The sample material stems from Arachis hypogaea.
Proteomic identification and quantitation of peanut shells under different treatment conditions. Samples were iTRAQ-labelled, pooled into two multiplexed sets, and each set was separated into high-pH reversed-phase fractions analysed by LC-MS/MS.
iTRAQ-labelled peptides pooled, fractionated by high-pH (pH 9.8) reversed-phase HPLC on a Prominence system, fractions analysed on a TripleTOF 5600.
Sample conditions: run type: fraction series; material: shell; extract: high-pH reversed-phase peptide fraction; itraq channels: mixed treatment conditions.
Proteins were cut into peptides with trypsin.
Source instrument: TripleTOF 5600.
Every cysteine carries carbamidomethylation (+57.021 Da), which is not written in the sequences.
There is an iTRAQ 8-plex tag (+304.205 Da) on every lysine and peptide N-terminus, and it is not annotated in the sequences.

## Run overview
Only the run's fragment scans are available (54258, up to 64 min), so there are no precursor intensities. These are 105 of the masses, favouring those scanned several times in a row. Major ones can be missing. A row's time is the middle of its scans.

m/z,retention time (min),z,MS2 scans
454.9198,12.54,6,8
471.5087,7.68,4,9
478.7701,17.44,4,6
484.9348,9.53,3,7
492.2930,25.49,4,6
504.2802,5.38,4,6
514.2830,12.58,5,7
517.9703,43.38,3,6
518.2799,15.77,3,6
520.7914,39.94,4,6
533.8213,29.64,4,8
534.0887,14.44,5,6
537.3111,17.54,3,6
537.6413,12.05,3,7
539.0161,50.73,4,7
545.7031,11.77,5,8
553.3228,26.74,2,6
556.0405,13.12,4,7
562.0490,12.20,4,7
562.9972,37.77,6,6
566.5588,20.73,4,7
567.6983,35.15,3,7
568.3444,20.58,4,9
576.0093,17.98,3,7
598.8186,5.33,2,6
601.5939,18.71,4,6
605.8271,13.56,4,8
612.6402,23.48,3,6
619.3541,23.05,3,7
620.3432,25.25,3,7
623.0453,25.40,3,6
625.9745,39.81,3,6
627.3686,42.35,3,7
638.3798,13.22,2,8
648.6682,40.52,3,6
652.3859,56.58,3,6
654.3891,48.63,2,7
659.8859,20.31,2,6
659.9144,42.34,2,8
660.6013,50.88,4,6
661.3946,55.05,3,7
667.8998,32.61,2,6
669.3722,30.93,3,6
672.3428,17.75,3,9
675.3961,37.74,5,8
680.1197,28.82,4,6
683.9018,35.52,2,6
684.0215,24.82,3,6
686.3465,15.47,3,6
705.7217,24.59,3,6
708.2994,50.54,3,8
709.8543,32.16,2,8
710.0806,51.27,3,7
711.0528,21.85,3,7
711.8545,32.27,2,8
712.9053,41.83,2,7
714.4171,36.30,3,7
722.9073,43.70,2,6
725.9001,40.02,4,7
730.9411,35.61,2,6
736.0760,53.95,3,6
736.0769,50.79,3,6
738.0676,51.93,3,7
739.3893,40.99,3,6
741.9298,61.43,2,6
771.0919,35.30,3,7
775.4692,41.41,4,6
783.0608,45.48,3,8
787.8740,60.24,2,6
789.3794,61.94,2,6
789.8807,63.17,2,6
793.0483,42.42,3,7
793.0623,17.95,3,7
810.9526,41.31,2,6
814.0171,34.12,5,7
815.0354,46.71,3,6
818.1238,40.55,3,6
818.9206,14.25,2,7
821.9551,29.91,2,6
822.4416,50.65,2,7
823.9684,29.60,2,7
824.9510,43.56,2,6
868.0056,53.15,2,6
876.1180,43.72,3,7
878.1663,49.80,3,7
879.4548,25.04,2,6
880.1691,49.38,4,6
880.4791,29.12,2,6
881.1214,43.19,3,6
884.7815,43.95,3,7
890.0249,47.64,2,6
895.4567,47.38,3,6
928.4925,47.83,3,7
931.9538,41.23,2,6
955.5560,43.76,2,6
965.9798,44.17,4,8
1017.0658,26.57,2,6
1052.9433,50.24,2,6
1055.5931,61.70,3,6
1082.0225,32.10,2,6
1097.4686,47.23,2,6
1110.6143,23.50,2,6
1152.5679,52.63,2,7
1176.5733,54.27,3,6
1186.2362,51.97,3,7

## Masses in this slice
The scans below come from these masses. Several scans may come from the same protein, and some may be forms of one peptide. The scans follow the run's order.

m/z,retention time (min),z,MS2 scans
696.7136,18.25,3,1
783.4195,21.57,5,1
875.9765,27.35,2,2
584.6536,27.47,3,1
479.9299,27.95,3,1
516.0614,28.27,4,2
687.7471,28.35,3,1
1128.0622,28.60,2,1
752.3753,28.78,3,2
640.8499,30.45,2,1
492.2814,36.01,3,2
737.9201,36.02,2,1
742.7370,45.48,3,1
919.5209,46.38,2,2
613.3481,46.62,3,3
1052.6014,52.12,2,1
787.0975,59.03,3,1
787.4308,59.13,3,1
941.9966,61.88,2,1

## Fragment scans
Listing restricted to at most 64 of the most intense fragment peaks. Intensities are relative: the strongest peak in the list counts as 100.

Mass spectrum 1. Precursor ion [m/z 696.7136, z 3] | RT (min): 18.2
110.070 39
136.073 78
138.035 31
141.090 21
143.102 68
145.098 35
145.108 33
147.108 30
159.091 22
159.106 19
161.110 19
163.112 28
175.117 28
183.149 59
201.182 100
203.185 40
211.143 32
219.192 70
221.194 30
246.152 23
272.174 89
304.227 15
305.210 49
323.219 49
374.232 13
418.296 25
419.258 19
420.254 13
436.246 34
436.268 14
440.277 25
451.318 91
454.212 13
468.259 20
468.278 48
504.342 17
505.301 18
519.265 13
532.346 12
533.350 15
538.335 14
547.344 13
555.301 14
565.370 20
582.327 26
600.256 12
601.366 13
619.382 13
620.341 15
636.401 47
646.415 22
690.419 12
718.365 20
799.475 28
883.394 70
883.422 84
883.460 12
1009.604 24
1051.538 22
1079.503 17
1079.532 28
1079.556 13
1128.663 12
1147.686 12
Fragment annotation:
| m/z | ion |
|---|---|
| 451.318 | y1 |
| 565.370 | y2 |
| 636.401 | y3 |
| 799.475 | y4 |
| 1009.604 | y6 |
| 505.301 | y6(2+) |
| 468.278 | b1 |
| 582.327 | b2 |
| 883.422 | b5 |
| 1079.532 | b7 |
| 619.382 | y3-17 |
| 440.277 | a1 |
| 1051.538 | a7 |
| 136.073 | imm. Y |
Possible sequences:
  YNEGDPVPLYANK (99%)

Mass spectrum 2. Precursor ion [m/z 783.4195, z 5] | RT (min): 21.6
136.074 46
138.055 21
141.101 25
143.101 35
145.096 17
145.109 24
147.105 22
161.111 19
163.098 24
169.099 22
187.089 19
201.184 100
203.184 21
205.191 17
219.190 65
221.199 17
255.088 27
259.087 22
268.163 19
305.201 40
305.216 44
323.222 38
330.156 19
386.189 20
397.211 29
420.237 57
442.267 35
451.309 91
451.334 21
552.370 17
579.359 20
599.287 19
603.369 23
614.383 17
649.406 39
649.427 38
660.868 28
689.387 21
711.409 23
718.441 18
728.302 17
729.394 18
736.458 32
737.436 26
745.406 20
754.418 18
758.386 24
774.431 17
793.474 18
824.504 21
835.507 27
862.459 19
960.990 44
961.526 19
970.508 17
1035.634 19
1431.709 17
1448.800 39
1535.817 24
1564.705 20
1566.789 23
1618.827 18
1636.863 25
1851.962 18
Fragment annotation:
| m/z | ion |
|---|---|
| 451.309 | y1 |
| 552.370 | y2 |
| 649.427 | y3 |
| 736.458 | y4 |
| 835.507 | y5 |
| 1035.634 | y7 |
| 420.237 | b1 |
| 603.369 | b6(2+) |
| 660.868 | b7(2+) |
| 689.387 | b8(2+) |
| 1448.800 | b9 |
| 1535.817 | b10 |
| 1636.863 | b11 |
| 862.459 | b12(2+) |
| 1851.962 | b14 |
| 718.441 | y4-18 |
| 960.990 | b15-18(2+) |
| 268.163 | int. VPA |
| 397.211 | int. PAVE |
Possible sequences:
  DKPAANN[Deamidated]GASTSGASVPAVESDEISIVSPTK (85%)
  DKPAAN[Deamidated]NGASTSGASVPAVESDEISIVSPTK (10%)
The peaks do not settle the modification site.

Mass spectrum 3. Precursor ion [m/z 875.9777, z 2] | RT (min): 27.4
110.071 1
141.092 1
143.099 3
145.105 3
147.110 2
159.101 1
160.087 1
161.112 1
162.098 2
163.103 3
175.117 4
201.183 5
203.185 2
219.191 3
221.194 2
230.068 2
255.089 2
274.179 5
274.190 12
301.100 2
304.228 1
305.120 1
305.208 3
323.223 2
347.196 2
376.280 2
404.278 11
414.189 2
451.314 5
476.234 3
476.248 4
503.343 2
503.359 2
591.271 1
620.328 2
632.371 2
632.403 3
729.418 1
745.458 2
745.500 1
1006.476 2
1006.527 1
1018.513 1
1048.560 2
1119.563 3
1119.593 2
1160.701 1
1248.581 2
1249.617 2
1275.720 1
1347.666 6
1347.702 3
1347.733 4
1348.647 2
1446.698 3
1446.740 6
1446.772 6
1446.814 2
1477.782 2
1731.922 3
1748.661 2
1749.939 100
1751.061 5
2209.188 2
Fragment annotation:
| m/z | ion |
|---|---|
| 175.117 | y1 |
| 274.190 | y2 |
| 476.248 | y4 |
| 591.271 | y5 |
| 1006.476 | y9 |
| 1119.563 | y10 |
| 1347.666 | y12 |
| 404.278 | b1 |
| 503.343 | b2 |
| 632.403 | b3 |
| 1160.701 | b8 |
| 1275.720 | b9 |
| 1477.782 | b11 |
| 376.280 | a1 |
Possible sequences:
  VVELSTNIDSDVR (99%)

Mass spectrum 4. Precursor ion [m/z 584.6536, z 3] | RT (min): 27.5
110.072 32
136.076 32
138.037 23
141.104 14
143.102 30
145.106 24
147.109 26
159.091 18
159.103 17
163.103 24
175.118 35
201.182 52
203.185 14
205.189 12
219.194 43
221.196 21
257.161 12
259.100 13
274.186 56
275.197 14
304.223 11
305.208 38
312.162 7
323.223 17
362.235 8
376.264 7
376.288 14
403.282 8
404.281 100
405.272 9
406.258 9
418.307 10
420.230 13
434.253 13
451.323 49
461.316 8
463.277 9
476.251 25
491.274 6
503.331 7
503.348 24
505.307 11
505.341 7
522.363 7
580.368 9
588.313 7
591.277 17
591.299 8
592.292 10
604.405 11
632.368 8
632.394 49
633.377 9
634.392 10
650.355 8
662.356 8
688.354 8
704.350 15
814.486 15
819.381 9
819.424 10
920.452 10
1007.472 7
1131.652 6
Compared with scan 3, the neutral mass is about 1.00 Da heavier. Shared peaks include that scan's b1, b2, b3, y1, y2, y4 and y5. Shifted by that mass: that scan's y9 to 1007.472.
Fragment annotation:
| m/z | ion |
|---|---|
| 175.118 | y1 |
| 274.186 | y2 |
| 476.251 | y4 |
| 591.277 | y5 |
| 704.350 | y6 |
| 819.381 | y7 |
| 1007.472 | y9 |
| 404.281 | b1 |
| 503.348 | b2 |
| 632.394 | b3 |
| 257.161 | y2-17 |
| 814.486 | b5-18 |
| 376.288 | a1 |
| 604.405 | a3 |
Possible sequences:
  VVELSTN[Deamidated]IDSDVR (75%)
  VVELSTNIDSDVR as its M+1 isotope (15%)
The extra dalton could be deamidation or an isotope peak.

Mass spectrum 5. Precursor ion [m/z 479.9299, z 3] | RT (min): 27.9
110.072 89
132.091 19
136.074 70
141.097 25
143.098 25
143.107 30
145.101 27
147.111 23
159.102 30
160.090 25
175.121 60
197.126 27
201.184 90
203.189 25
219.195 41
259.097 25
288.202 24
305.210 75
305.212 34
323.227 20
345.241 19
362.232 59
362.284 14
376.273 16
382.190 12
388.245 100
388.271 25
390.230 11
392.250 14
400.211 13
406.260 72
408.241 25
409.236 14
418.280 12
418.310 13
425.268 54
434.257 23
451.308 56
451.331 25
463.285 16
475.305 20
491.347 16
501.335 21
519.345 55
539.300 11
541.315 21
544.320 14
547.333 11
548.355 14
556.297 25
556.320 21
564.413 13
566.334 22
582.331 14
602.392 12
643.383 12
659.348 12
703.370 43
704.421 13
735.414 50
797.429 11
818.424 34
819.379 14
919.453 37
Fragment annotation:
| m/z | ion |
|---|---|
| 175.121 | y1 |
| 288.202 | y2 |
| 425.268 | y3 |
| 556.297 | y4 |
| 703.370 | y5 |
| 919.453 | y7 |
| 406.260 | b1 |
| 519.345 | b2 |
| 735.414 | b4 |
| 408.241 | y3-17 |
| 501.335 | b2-18 |
| 602.392 | b3-18 |
| 491.347 | a2 |
| 382.190 | int. MHL |
| 110.072 | imm. H |
| 305.212 | tag ion |
Possible sequences:
  TLTDFMHLR (99%)

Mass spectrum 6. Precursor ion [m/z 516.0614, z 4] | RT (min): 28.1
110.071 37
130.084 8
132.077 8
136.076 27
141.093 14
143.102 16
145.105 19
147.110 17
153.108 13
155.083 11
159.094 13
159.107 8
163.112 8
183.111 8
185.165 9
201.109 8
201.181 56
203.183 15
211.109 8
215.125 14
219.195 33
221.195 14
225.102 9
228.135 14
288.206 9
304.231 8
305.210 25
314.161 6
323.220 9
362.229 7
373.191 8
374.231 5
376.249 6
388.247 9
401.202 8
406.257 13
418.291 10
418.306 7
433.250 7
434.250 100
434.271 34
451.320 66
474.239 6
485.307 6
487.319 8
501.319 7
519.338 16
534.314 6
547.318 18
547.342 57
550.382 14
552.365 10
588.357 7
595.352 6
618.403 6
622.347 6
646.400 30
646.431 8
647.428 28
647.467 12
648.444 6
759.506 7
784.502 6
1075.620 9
Fragment annotation:
| m/z | ion |
|---|---|
| 451.320 | y1 |
| 550.382 | y2 |
| 647.428 | y3 |
| 784.502 | y4 |
| 1075.620 | y7 |
| 434.250 | b1 |
| 547.342 | b2 |
| 646.400 | b3 |
| 759.506 | b4 |
| 406.257 | a1 |
| 519.338 | a2 |
| 618.403 | a3 |
| 110.071 | imm. H |
| 305.210 | tag ion |
Possible sequences:
  EIVLNLGFSHPVK (99%)

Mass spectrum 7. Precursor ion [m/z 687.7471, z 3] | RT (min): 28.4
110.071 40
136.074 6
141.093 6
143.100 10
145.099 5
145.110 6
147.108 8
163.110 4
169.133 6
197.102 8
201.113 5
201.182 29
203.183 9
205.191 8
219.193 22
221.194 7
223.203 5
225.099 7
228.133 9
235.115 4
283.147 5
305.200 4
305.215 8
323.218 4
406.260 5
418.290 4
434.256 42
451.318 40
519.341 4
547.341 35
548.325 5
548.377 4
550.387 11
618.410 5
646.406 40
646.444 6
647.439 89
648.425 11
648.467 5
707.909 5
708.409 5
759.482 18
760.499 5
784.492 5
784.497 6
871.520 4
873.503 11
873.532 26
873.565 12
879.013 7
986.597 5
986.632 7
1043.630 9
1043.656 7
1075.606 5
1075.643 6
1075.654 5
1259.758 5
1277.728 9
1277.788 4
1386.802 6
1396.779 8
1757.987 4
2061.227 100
The same neutral mass as scan 6, in a different charge state and at about the same time. Shared peaks include scan 6's b1, b2, b3, y1, y2, y3, y4 and y7.
Fragment annotation:
| m/z | ion |
|---|---|
| 451.318 | y1 |
| 550.387 | y2 |
| 647.439 | y3 |
| 784.497 | y4 |
| 871.520 | y5 |
| 1075.606 | y7 |
| 708.409 | y10(2+) |
| 434.256 | b1 |
| 547.341 | b2 |
| 646.406 | b3 |
| 759.482 | b4 |
| 873.532 | b5 |
| 986.632 | b6 |
| 1043.630 | b7 |
| 1277.728 | b9 |
| 707.909 | b10(2+) |
| 1396.779 | b10-18 |
| 406.260 | a1 |
| 519.341 | a2 |
| 618.410 | a3 |
| 2061.227 | precursor |
| 197.102 | int. SH-28 |
| 225.099 | int. SH |
| 228.133 | int. LN |
| 110.071 | imm. H |
| 305.215 | tag ion |
Possible sequences:
  EIVLNLGFSHPVK (99%)

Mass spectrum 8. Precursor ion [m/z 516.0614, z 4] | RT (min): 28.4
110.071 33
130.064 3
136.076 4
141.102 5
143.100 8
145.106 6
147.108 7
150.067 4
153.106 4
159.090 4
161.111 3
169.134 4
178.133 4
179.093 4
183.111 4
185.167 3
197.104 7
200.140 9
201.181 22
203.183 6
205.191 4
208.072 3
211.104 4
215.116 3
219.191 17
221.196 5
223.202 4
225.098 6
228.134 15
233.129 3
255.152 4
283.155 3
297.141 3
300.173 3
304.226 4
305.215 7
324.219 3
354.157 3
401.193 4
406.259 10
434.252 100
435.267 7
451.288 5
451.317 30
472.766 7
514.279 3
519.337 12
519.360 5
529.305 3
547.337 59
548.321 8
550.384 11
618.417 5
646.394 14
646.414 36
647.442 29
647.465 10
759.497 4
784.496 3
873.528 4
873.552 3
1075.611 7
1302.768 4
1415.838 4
The same precursor as scan 6 and at about the same time. Shared peaks include that scan's b2, b3, b4, y1, y2, y3, y4 and y7.
Fragment annotation:
| m/z | ion |
|---|---|
| 451.317 | y1 |
| 550.384 | y2 |
| 647.442 | y3 |
| 324.219 | y3(2+) |
| 784.496 | y4 |
| 1075.611 | y7 |
| 1302.768 | y9 |
| 1415.838 | y10 |
| 434.252 | b1 |
| 547.337 | b2 |
| 646.414 | b3 |
| 759.497 | b4 |
| 873.528 | b5 |
| 529.305 | y7-18(2+) |
| 406.259 | a1 |
| 519.337 | a2 |
| 618.417 | a3 |
| 197.104 | int. SH-28 |
| 200.140 | int. LN-28 |
| 225.098 | int. SH |
| 228.134 | int. LN |
| 110.071 | imm. H |
Possible sequences:
  EIVLNLGFSHPVK (99%)

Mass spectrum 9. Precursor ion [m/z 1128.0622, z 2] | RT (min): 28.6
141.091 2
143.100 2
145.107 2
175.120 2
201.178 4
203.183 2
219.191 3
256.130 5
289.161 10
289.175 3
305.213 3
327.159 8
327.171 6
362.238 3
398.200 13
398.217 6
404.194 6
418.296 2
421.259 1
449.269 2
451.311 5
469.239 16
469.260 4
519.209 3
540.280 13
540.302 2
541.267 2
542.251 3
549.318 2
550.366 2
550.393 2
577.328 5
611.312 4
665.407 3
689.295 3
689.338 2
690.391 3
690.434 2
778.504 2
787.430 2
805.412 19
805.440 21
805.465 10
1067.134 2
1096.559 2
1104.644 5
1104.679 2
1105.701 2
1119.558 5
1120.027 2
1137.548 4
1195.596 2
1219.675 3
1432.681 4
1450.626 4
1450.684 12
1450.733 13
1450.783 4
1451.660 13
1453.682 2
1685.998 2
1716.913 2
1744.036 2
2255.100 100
Fragment annotation:
| m/z | ion |
|---|---|
| 175.120 | y1 |
| 289.161 | y2 |
| 404.194 | y3 |
| 519.209 | y4 |
| 689.338 | y6 |
| 1137.548 | y10 |
| 1450.684 | y13 |
| 362.238 | b1 |
| 449.269 | b2 |
| 577.328 | b3 |
| 805.440 | b5 |
| 1453.682 | b11 |
| 1432.681 | y13-18 |
| 787.430 | b5-18 |
| 1119.558 | precursor-17(2+) |
| 305.213 | tag ion |
Possible sequences:
  GSQLDPSESTFLGLDDNR (99%)

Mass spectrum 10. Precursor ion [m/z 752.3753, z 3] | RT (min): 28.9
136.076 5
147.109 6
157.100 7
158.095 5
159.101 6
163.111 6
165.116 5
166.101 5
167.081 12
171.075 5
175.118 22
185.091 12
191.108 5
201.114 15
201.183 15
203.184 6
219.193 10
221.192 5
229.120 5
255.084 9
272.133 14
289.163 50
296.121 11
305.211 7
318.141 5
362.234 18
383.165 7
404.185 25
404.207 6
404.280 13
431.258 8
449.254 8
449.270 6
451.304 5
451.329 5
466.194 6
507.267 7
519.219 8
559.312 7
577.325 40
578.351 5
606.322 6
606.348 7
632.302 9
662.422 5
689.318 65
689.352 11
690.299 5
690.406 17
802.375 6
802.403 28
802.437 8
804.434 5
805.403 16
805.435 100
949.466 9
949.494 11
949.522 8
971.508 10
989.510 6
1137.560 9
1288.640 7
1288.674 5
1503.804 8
Same neutral mass as scan 9, in a different charge state and at about the same time. Recurring here: that scan's b2, b3, b5, y1, y2, y3, y4 and y10.
Fragment annotation:
| m/z | ion |
|---|---|
| 175.118 | y1 |
| 289.163 | y2 |
| 404.185 | y3 |
| 519.219 | y4 |
| 632.302 | y5 |
| 689.318 | y6 |
| 802.403 | y7 |
| 949.466 | y8 |
| 1137.560 | y10 |
| 362.234 | b1 |
| 449.270 | b2 |
| 577.325 | b3 |
| 690.406 | b4 |
| 805.435 | b5 |
| 989.510 | b7 |
| 158.095 | y1-17 |
| 272.133 | y2-17 |
| 431.258 | b2-18 |
| 559.312 | b3-18 |
| 971.508 | b7-18 |
| 1288.640 | b10-18 |
| 167.081 | int. PS-18 |
| 185.091 | int. PS |
| 229.120 | int. LD |
| 305.211 | tag ion |
Possible sequences:
  GSQLDPSESTFLGLDDNR (99%)

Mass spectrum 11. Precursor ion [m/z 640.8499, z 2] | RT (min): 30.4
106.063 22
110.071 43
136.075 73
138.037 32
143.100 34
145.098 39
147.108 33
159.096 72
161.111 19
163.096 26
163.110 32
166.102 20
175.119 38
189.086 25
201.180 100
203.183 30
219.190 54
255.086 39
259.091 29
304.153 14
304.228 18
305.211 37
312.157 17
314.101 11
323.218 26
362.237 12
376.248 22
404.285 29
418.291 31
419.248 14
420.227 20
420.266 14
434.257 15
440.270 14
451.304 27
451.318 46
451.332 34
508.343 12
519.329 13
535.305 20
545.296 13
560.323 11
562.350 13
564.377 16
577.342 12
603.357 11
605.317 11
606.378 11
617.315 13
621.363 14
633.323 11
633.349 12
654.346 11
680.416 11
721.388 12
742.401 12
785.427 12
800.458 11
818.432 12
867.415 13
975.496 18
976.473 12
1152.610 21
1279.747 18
Fragment annotation: none
Possible sequences: unknown

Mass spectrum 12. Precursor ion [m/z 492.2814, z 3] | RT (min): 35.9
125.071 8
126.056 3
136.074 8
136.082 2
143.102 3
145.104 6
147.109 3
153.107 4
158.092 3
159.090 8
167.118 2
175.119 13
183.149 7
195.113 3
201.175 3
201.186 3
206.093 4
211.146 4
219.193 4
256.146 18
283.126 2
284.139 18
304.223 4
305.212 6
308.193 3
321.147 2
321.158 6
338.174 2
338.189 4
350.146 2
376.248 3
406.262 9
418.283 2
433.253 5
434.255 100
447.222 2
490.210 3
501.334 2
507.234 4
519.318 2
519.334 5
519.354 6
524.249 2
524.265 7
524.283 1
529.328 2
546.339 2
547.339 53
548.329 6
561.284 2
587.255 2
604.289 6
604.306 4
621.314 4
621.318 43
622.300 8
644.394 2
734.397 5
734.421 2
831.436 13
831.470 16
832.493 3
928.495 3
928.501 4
Fragment annotation:
| m/z | ion |
|---|---|
| 175.119 | y1 |
| 524.265 | y3 |
| 621.314 | y4 |
| 734.397 | y5 |
| 928.501 | y7 |
| 434.255 | b1 |
| 547.339 | b2 |
| 644.394 | b3 |
| 158.092 | y1-17 |
| 321.158 | y2-17 |
| 507.234 | y3-17 |
| 604.289 | y4-17 |
| 529.328 | b2-18 |
| 406.262 | a1 |
| 167.118 | int. PP-28 |
| 195.113 | int. PP |
| 256.146 | int. PW-28 |
| 284.139 | int. PW |
| 136.074 | imm. Y |
| 159.090 | imm. W |
| 305.212 | tag ion |
Possible sequences:
  EIPPLPWYR (99%)

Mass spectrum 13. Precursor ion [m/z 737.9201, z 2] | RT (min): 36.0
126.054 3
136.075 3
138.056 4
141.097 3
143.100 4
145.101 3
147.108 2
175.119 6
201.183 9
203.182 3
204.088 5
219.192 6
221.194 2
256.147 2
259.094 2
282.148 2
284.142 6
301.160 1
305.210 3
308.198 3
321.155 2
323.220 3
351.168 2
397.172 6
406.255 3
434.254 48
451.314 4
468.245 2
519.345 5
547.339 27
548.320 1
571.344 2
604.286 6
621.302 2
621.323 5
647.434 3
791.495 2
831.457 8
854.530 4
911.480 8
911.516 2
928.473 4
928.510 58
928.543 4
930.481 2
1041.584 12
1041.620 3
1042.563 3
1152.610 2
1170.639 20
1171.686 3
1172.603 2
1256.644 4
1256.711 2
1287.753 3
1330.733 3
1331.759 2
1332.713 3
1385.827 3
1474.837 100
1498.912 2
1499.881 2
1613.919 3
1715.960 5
The same neutral mass as scan 12, at another charge and at about the same time. Recurring here: that scan's b1, b2, y1, y4 and y7.
Fragment annotation:
| m/z | ion |
|---|---|
| 175.119 | y1 |
| 621.323 | y4 |
| 831.457 | y6 |
| 928.510 | y7 |
| 1041.584 | y8 |
| 434.254 | b1 |
| 547.339 | b2 |
| 854.530 | b5 |
| 321.155 | y2-17 |
| 604.286 | y4-17 |
| 911.480 | y7-17 |
| 406.255 | a1 |
| 519.345 | a2 |
| 1474.837 | precursor |
| 256.147 | int. PW-28 |
| 284.142 | int. PW |
| 308.198 | int. IPP |
| 136.075 | imm. Y |
| 305.210 | tag ion |
Possible sequences:
  EIPPLPWYR (99%)

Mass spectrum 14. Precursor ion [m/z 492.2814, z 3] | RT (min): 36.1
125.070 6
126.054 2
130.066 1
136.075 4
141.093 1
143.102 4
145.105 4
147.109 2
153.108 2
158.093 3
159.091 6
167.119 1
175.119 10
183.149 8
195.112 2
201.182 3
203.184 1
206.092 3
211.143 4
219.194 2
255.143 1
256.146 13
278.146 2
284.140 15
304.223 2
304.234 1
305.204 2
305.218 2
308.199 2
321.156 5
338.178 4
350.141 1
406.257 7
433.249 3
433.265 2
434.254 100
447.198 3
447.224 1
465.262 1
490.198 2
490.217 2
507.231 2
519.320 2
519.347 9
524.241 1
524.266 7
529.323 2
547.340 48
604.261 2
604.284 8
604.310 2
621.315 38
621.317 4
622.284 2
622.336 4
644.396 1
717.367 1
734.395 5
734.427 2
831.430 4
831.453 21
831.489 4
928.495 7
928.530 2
Same precursor as scan 12 and at about the same time. Recurring here: scan 12's b1, b2, b3, y1, y3, y4, y5 and y7.
Fragment annotation:
| m/z | ion |
|---|---|
| 175.119 | y1 |
| 338.178 | y2 |
| 524.266 | y3 |
| 621.315 | y4 |
| 734.395 | y5 |
| 831.453 | y6 |
| 928.495 | y7 |
| 434.254 | b1 |
| 547.340 | b2 |
| 644.396 | b3 |
| 158.093 | y1-17 |
| 321.156 | y2-17 |
| 507.231 | y3-17 |
| 604.284 | y4-17 |
| 717.367 | y5-17 |
| 529.323 | b2-18 |
| 406.257 | a1 |
| 519.347 | a2 |
| 167.119 | int. PP-28 |
| 183.149 | int. IP-28 |
| 195.112 | int. PP |
| 211.143 | int. IP |
| 256.146 | int. PW-28 |
| 284.140 | int. PW |
| 308.199 | int. IPP |
| 136.075 | imm. Y |
| 159.091 | imm. W |
Possible sequences:
  EIPPLPWYR (99%)

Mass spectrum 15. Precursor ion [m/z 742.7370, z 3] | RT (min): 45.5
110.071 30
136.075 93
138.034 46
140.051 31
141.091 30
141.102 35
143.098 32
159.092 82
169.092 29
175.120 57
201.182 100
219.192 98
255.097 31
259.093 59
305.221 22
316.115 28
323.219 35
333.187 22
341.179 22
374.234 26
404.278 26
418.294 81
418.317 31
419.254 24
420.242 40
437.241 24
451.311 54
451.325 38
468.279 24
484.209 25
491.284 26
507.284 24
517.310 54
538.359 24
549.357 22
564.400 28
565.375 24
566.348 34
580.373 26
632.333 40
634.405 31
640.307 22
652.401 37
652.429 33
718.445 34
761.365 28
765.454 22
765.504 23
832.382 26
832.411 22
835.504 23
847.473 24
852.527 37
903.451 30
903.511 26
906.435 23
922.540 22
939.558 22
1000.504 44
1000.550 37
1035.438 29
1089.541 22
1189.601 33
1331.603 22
Fragment annotation:
| m/z | ion |
|---|---|
| 175.120 | y1 |
| 333.187 | y3 |
| 517.310 | y5 |
| 632.333 | y6 |
| 761.365 | y7 |
| 832.411 | y8 |
| 903.451 | y9 |
| 1000.504 | y10 |
| 418.294 | b1 |
| 565.375 | b2 |
| 652.401 | b3 |
| 852.527 | b5 |
| 939.558 | b6 |
| 316.115 | int. AED |
Possible sequences:
  LFSLSSVTSPAAEDLATGR (99%)

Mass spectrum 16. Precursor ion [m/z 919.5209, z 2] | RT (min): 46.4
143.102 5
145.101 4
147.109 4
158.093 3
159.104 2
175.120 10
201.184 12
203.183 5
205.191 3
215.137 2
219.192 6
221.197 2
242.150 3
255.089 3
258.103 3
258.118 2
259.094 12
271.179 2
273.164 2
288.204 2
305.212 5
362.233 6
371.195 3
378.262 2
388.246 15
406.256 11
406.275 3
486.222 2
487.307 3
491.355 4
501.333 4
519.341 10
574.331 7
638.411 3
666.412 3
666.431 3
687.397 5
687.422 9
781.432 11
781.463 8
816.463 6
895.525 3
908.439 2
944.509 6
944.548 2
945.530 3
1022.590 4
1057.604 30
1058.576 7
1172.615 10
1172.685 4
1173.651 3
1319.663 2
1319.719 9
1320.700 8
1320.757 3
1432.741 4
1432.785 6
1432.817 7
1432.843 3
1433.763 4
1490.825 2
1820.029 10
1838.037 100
Fragment annotation:
| m/z | ion |
|---|---|
| 175.120 | y1 |
| 288.204 | y2 |
| 487.307 | y4 |
| 574.331 | y5 |
| 687.422 | y6 |
| 816.463 | y7 |
| 944.509 | y8 |
| 1057.604 | y9 |
| 1172.615 | y10 |
| 1319.719 | y11 |
| 1432.785 | y12 |
| 406.256 | b1 |
| 519.341 | b2 |
| 666.412 | b3 |
| 781.432 | b4 |
| 1022.590 | b6 |
| 158.093 | y1-17 |
| 271.179 | y2-17 |
| 501.333 | b2-18 |
| 378.262 | a1 |
| 491.355 | a2 |
| 638.411 | a3 |
| 1838.037 | precursor |
| 371.195 | int. LQE |
| 486.222 | int. DLQE |
| 305.212 | tag ion |
Possible sequences:
  TLFDLQEISAQIR (99%)

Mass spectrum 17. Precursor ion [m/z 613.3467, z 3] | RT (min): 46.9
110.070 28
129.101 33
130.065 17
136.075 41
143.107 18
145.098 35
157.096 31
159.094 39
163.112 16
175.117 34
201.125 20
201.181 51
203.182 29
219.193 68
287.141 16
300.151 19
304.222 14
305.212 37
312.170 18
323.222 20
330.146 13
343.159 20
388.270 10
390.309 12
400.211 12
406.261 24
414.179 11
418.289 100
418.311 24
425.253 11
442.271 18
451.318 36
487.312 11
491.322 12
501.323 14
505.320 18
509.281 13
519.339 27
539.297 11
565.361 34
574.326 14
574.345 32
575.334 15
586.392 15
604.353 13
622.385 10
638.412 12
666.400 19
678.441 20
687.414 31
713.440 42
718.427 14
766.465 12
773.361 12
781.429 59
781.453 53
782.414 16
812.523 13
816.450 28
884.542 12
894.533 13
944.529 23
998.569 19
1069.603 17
Same neutral mass as scan 16, at another charge. Recurring here: that scan's b2, b3, b4, y1, y5, y6, y7 and y8.
Fragment annotation:
| m/z | ion |
|---|---|
| 175.117 | y1 |
| 574.326 | y5 |
| 687.414 | y6 |
| 816.450 | y7 |
| 944.529 | y8 |
| 406.261 | b1 |
| 519.339 | b2 |
| 666.400 | b3 |
| 781.429 | b4 |
| 894.533 | b5 |
| 400.211 | y7-17(2+) |
| 501.323 | b2-18 |
| 638.412 | a3 |
| 305.212 | tag ion |
Possible sequences:
  TLFDLQEISAQIR (99%)

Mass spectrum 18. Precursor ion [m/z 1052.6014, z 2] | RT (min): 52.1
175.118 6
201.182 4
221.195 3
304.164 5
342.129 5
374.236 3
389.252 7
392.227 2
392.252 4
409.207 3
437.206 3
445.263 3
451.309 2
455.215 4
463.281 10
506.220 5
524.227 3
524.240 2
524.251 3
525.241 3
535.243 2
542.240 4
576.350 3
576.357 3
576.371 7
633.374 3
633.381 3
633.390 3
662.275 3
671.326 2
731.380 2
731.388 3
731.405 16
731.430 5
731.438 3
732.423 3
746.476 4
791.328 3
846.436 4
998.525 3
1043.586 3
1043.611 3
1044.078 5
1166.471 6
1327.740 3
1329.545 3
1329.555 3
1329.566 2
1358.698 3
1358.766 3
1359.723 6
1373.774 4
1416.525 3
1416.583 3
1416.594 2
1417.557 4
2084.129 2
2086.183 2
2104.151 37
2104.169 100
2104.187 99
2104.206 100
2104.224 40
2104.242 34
Fragment annotation:
| m/z | ion |
|---|---|
| 175.118 | y1 |
| 389.252 | y3 |
| 731.405 | y7 |
| 846.436 | y8 |
| 392.252 | b1 |
| 463.281 | b2 |
| 576.371 | b3 |
| 633.390 | b4 |
| 746.476 | b5 |
| 1373.774 | b11 |
| 445.263 | b2-18 |
| 1043.586 | precursor-18(2+) |
| 1044.078 | precursor-17(2+) |
| 2104.206 | precursor |
Possible sequences:
  SAIGIGTLLQDGLGDTIR (90%)

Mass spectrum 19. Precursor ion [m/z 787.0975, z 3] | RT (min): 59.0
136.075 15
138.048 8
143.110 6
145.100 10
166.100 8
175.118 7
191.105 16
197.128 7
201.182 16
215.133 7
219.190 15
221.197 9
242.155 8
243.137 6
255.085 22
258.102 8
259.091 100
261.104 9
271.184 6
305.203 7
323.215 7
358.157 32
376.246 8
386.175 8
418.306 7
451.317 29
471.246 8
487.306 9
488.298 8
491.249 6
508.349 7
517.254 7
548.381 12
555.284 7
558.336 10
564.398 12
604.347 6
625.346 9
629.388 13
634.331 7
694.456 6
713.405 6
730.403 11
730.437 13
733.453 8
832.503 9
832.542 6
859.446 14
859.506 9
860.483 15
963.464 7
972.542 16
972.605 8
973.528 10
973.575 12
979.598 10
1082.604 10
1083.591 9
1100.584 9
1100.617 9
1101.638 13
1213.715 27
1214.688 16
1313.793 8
Fragment annotation:
| m/z | ion |
|---|---|
| 451.317 | y1 |
| 548.381 | y2 |
| 376.246 | b1 |
| 733.453 | b4 |
| 832.542 | b5 |
| 979.598 | b6 |
Possible sequences:
  AILMVFQELEMDSPK (90%)

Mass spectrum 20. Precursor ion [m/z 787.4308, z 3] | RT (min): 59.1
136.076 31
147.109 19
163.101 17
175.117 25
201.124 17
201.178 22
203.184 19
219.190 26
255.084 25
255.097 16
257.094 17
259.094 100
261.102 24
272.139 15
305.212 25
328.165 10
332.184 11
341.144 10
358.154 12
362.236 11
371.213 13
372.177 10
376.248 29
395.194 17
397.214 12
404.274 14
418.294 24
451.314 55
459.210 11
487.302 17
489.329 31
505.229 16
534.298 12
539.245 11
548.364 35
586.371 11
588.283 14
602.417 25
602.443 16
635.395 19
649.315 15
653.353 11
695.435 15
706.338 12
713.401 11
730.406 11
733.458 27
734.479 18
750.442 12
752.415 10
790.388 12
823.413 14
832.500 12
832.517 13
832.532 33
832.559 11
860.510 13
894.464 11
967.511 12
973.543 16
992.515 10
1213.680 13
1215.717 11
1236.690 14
Fragment annotation:
| m/z | ion |
|---|---|
| 451.314 | y1 |
| 548.364 | y2 |
| 635.395 | y3 |
| 750.442 | y4 |
| 992.515 | y14(2+) |
| 376.248 | b1 |
| 489.329 | b2 |
| 602.417 | b3 |
| 733.458 | b4 |
| 832.532 | b5 |
| 1236.690 | b8 |
| 372.177 | int. ELE |
| 305.212 | tag ion |
Possible sequences:
  AILMVFQELEMDSPK as its M+1 isotope (99%)

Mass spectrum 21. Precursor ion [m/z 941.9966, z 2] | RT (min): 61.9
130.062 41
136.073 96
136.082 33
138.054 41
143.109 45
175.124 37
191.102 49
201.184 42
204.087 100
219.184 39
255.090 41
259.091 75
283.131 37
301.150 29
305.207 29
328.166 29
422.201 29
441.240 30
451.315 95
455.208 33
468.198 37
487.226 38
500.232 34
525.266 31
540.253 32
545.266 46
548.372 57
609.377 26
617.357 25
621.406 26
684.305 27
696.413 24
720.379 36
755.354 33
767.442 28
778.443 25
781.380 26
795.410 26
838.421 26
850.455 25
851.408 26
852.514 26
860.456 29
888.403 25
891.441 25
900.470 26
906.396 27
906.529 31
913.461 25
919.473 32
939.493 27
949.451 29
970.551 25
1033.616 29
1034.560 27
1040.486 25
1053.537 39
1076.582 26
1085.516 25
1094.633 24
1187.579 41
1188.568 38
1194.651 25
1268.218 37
Fragment annotation: none
Possible sequences: no peptide assigned

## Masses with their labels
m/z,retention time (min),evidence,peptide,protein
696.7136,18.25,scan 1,YNEGDPVPLYANK,Transmembrane 9 superfamily member (A0A444ZSJ2)
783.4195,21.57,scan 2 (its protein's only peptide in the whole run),DKPAANN[Deamidated]GASTSGASVPAVESDEISIVSPTK (site uncertain),SUMO-activating enzyme subunit (A0A444XYY5) (rests on one peptide)
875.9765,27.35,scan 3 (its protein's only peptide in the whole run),VVELSTNIDSDVR,"Probable alanine--tRNA ligase, chloroplastic (A0A445CX28) (rests on one peptide)"
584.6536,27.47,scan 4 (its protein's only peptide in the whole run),VVELSTN[Deamidated]IDSDVR (uncertain),"Probable alanine--tRNA ligase, chloroplastic (A0A445CX28) (rests on one peptide)"
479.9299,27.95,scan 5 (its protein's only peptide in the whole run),TLTDFMHLR,Clu domain-containing protein (A0A445CIQ1) (rests on one peptide)
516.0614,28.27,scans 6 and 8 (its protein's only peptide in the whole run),EIVLNLGFSHPVK,Large ribosomal subunit protein uL6c (A0A445AIG8) (rests on one peptide)
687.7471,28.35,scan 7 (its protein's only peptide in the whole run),EIVLNLGFSHPVK,Large ribosomal subunit protein uL6c (A0A445AIG8) (rests on one peptide)
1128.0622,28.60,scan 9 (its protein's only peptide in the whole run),GSQLDPSESTFLGLDDNR,Uncharacterized protein (A0A445B6X0) (rests on one peptide)
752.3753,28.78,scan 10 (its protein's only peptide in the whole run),GSQLDPSESTFLGLDDNR,Uncharacterized protein (A0A445B6X0) (rests on one peptide)
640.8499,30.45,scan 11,no label,-
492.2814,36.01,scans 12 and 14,EIPPLPWYR,Transmembrane 9 superfamily member (A0A444ZSJ2)
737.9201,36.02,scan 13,EIPPLPWYR,Transmembrane 9 superfamily member (A0A444ZSJ2)
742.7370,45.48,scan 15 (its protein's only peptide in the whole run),LFSLSSVTSPAAEDLATGR,Chromatin modification-related protein MEAF6 (A0A445EG87) (rests on one peptide)
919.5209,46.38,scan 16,TLFDLQEISAQIR,"4-hydroxy-3-methylbut-2-en-1-yl diphosphate synthase (ferredoxin), chloroplastic (A0A445BVW2)"
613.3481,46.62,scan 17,TLFDLQEISAQIR,"4-hydroxy-3-methylbut-2-en-1-yl diphosphate synthase (ferredoxin), chloroplastic (A0A445BVW2)"
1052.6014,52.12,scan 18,SAIGIGTLLQDGLGDTIR,"4-hydroxy-3-methylbut-2-en-1-yl diphosphate synthase (ferredoxin), chloroplastic (A0A445BVW2)"
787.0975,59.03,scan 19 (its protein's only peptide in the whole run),AILMVFQELEMDSPK,OBERON-like protein (A0A445C2R8) (rests on one peptide)
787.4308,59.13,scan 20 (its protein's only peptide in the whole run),AILMVFQELEMDSPK as its M+1 isotope,OBERON-like protein (A0A445C2R8) (rests on one peptide)
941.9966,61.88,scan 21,no label,-

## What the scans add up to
- Scans 1, 12, 13 and 14: 2 peptides of Transmembrane 9 superfamily member (Ahy_B03g061963, A0A444ZSJ2). These scans cover residues 33-45 and 441-449 of its 594 residues.
- Scans 16, 17 and 18: 2 peptides of 4-hydroxy-3-methylbut-2-en-1-yl diphosphate synthase (ferredoxin), chloroplastic (Ahy_A08g039301, A0A445BVW2). These scans cover residues 397-414 and 722-734 of its 812 residues.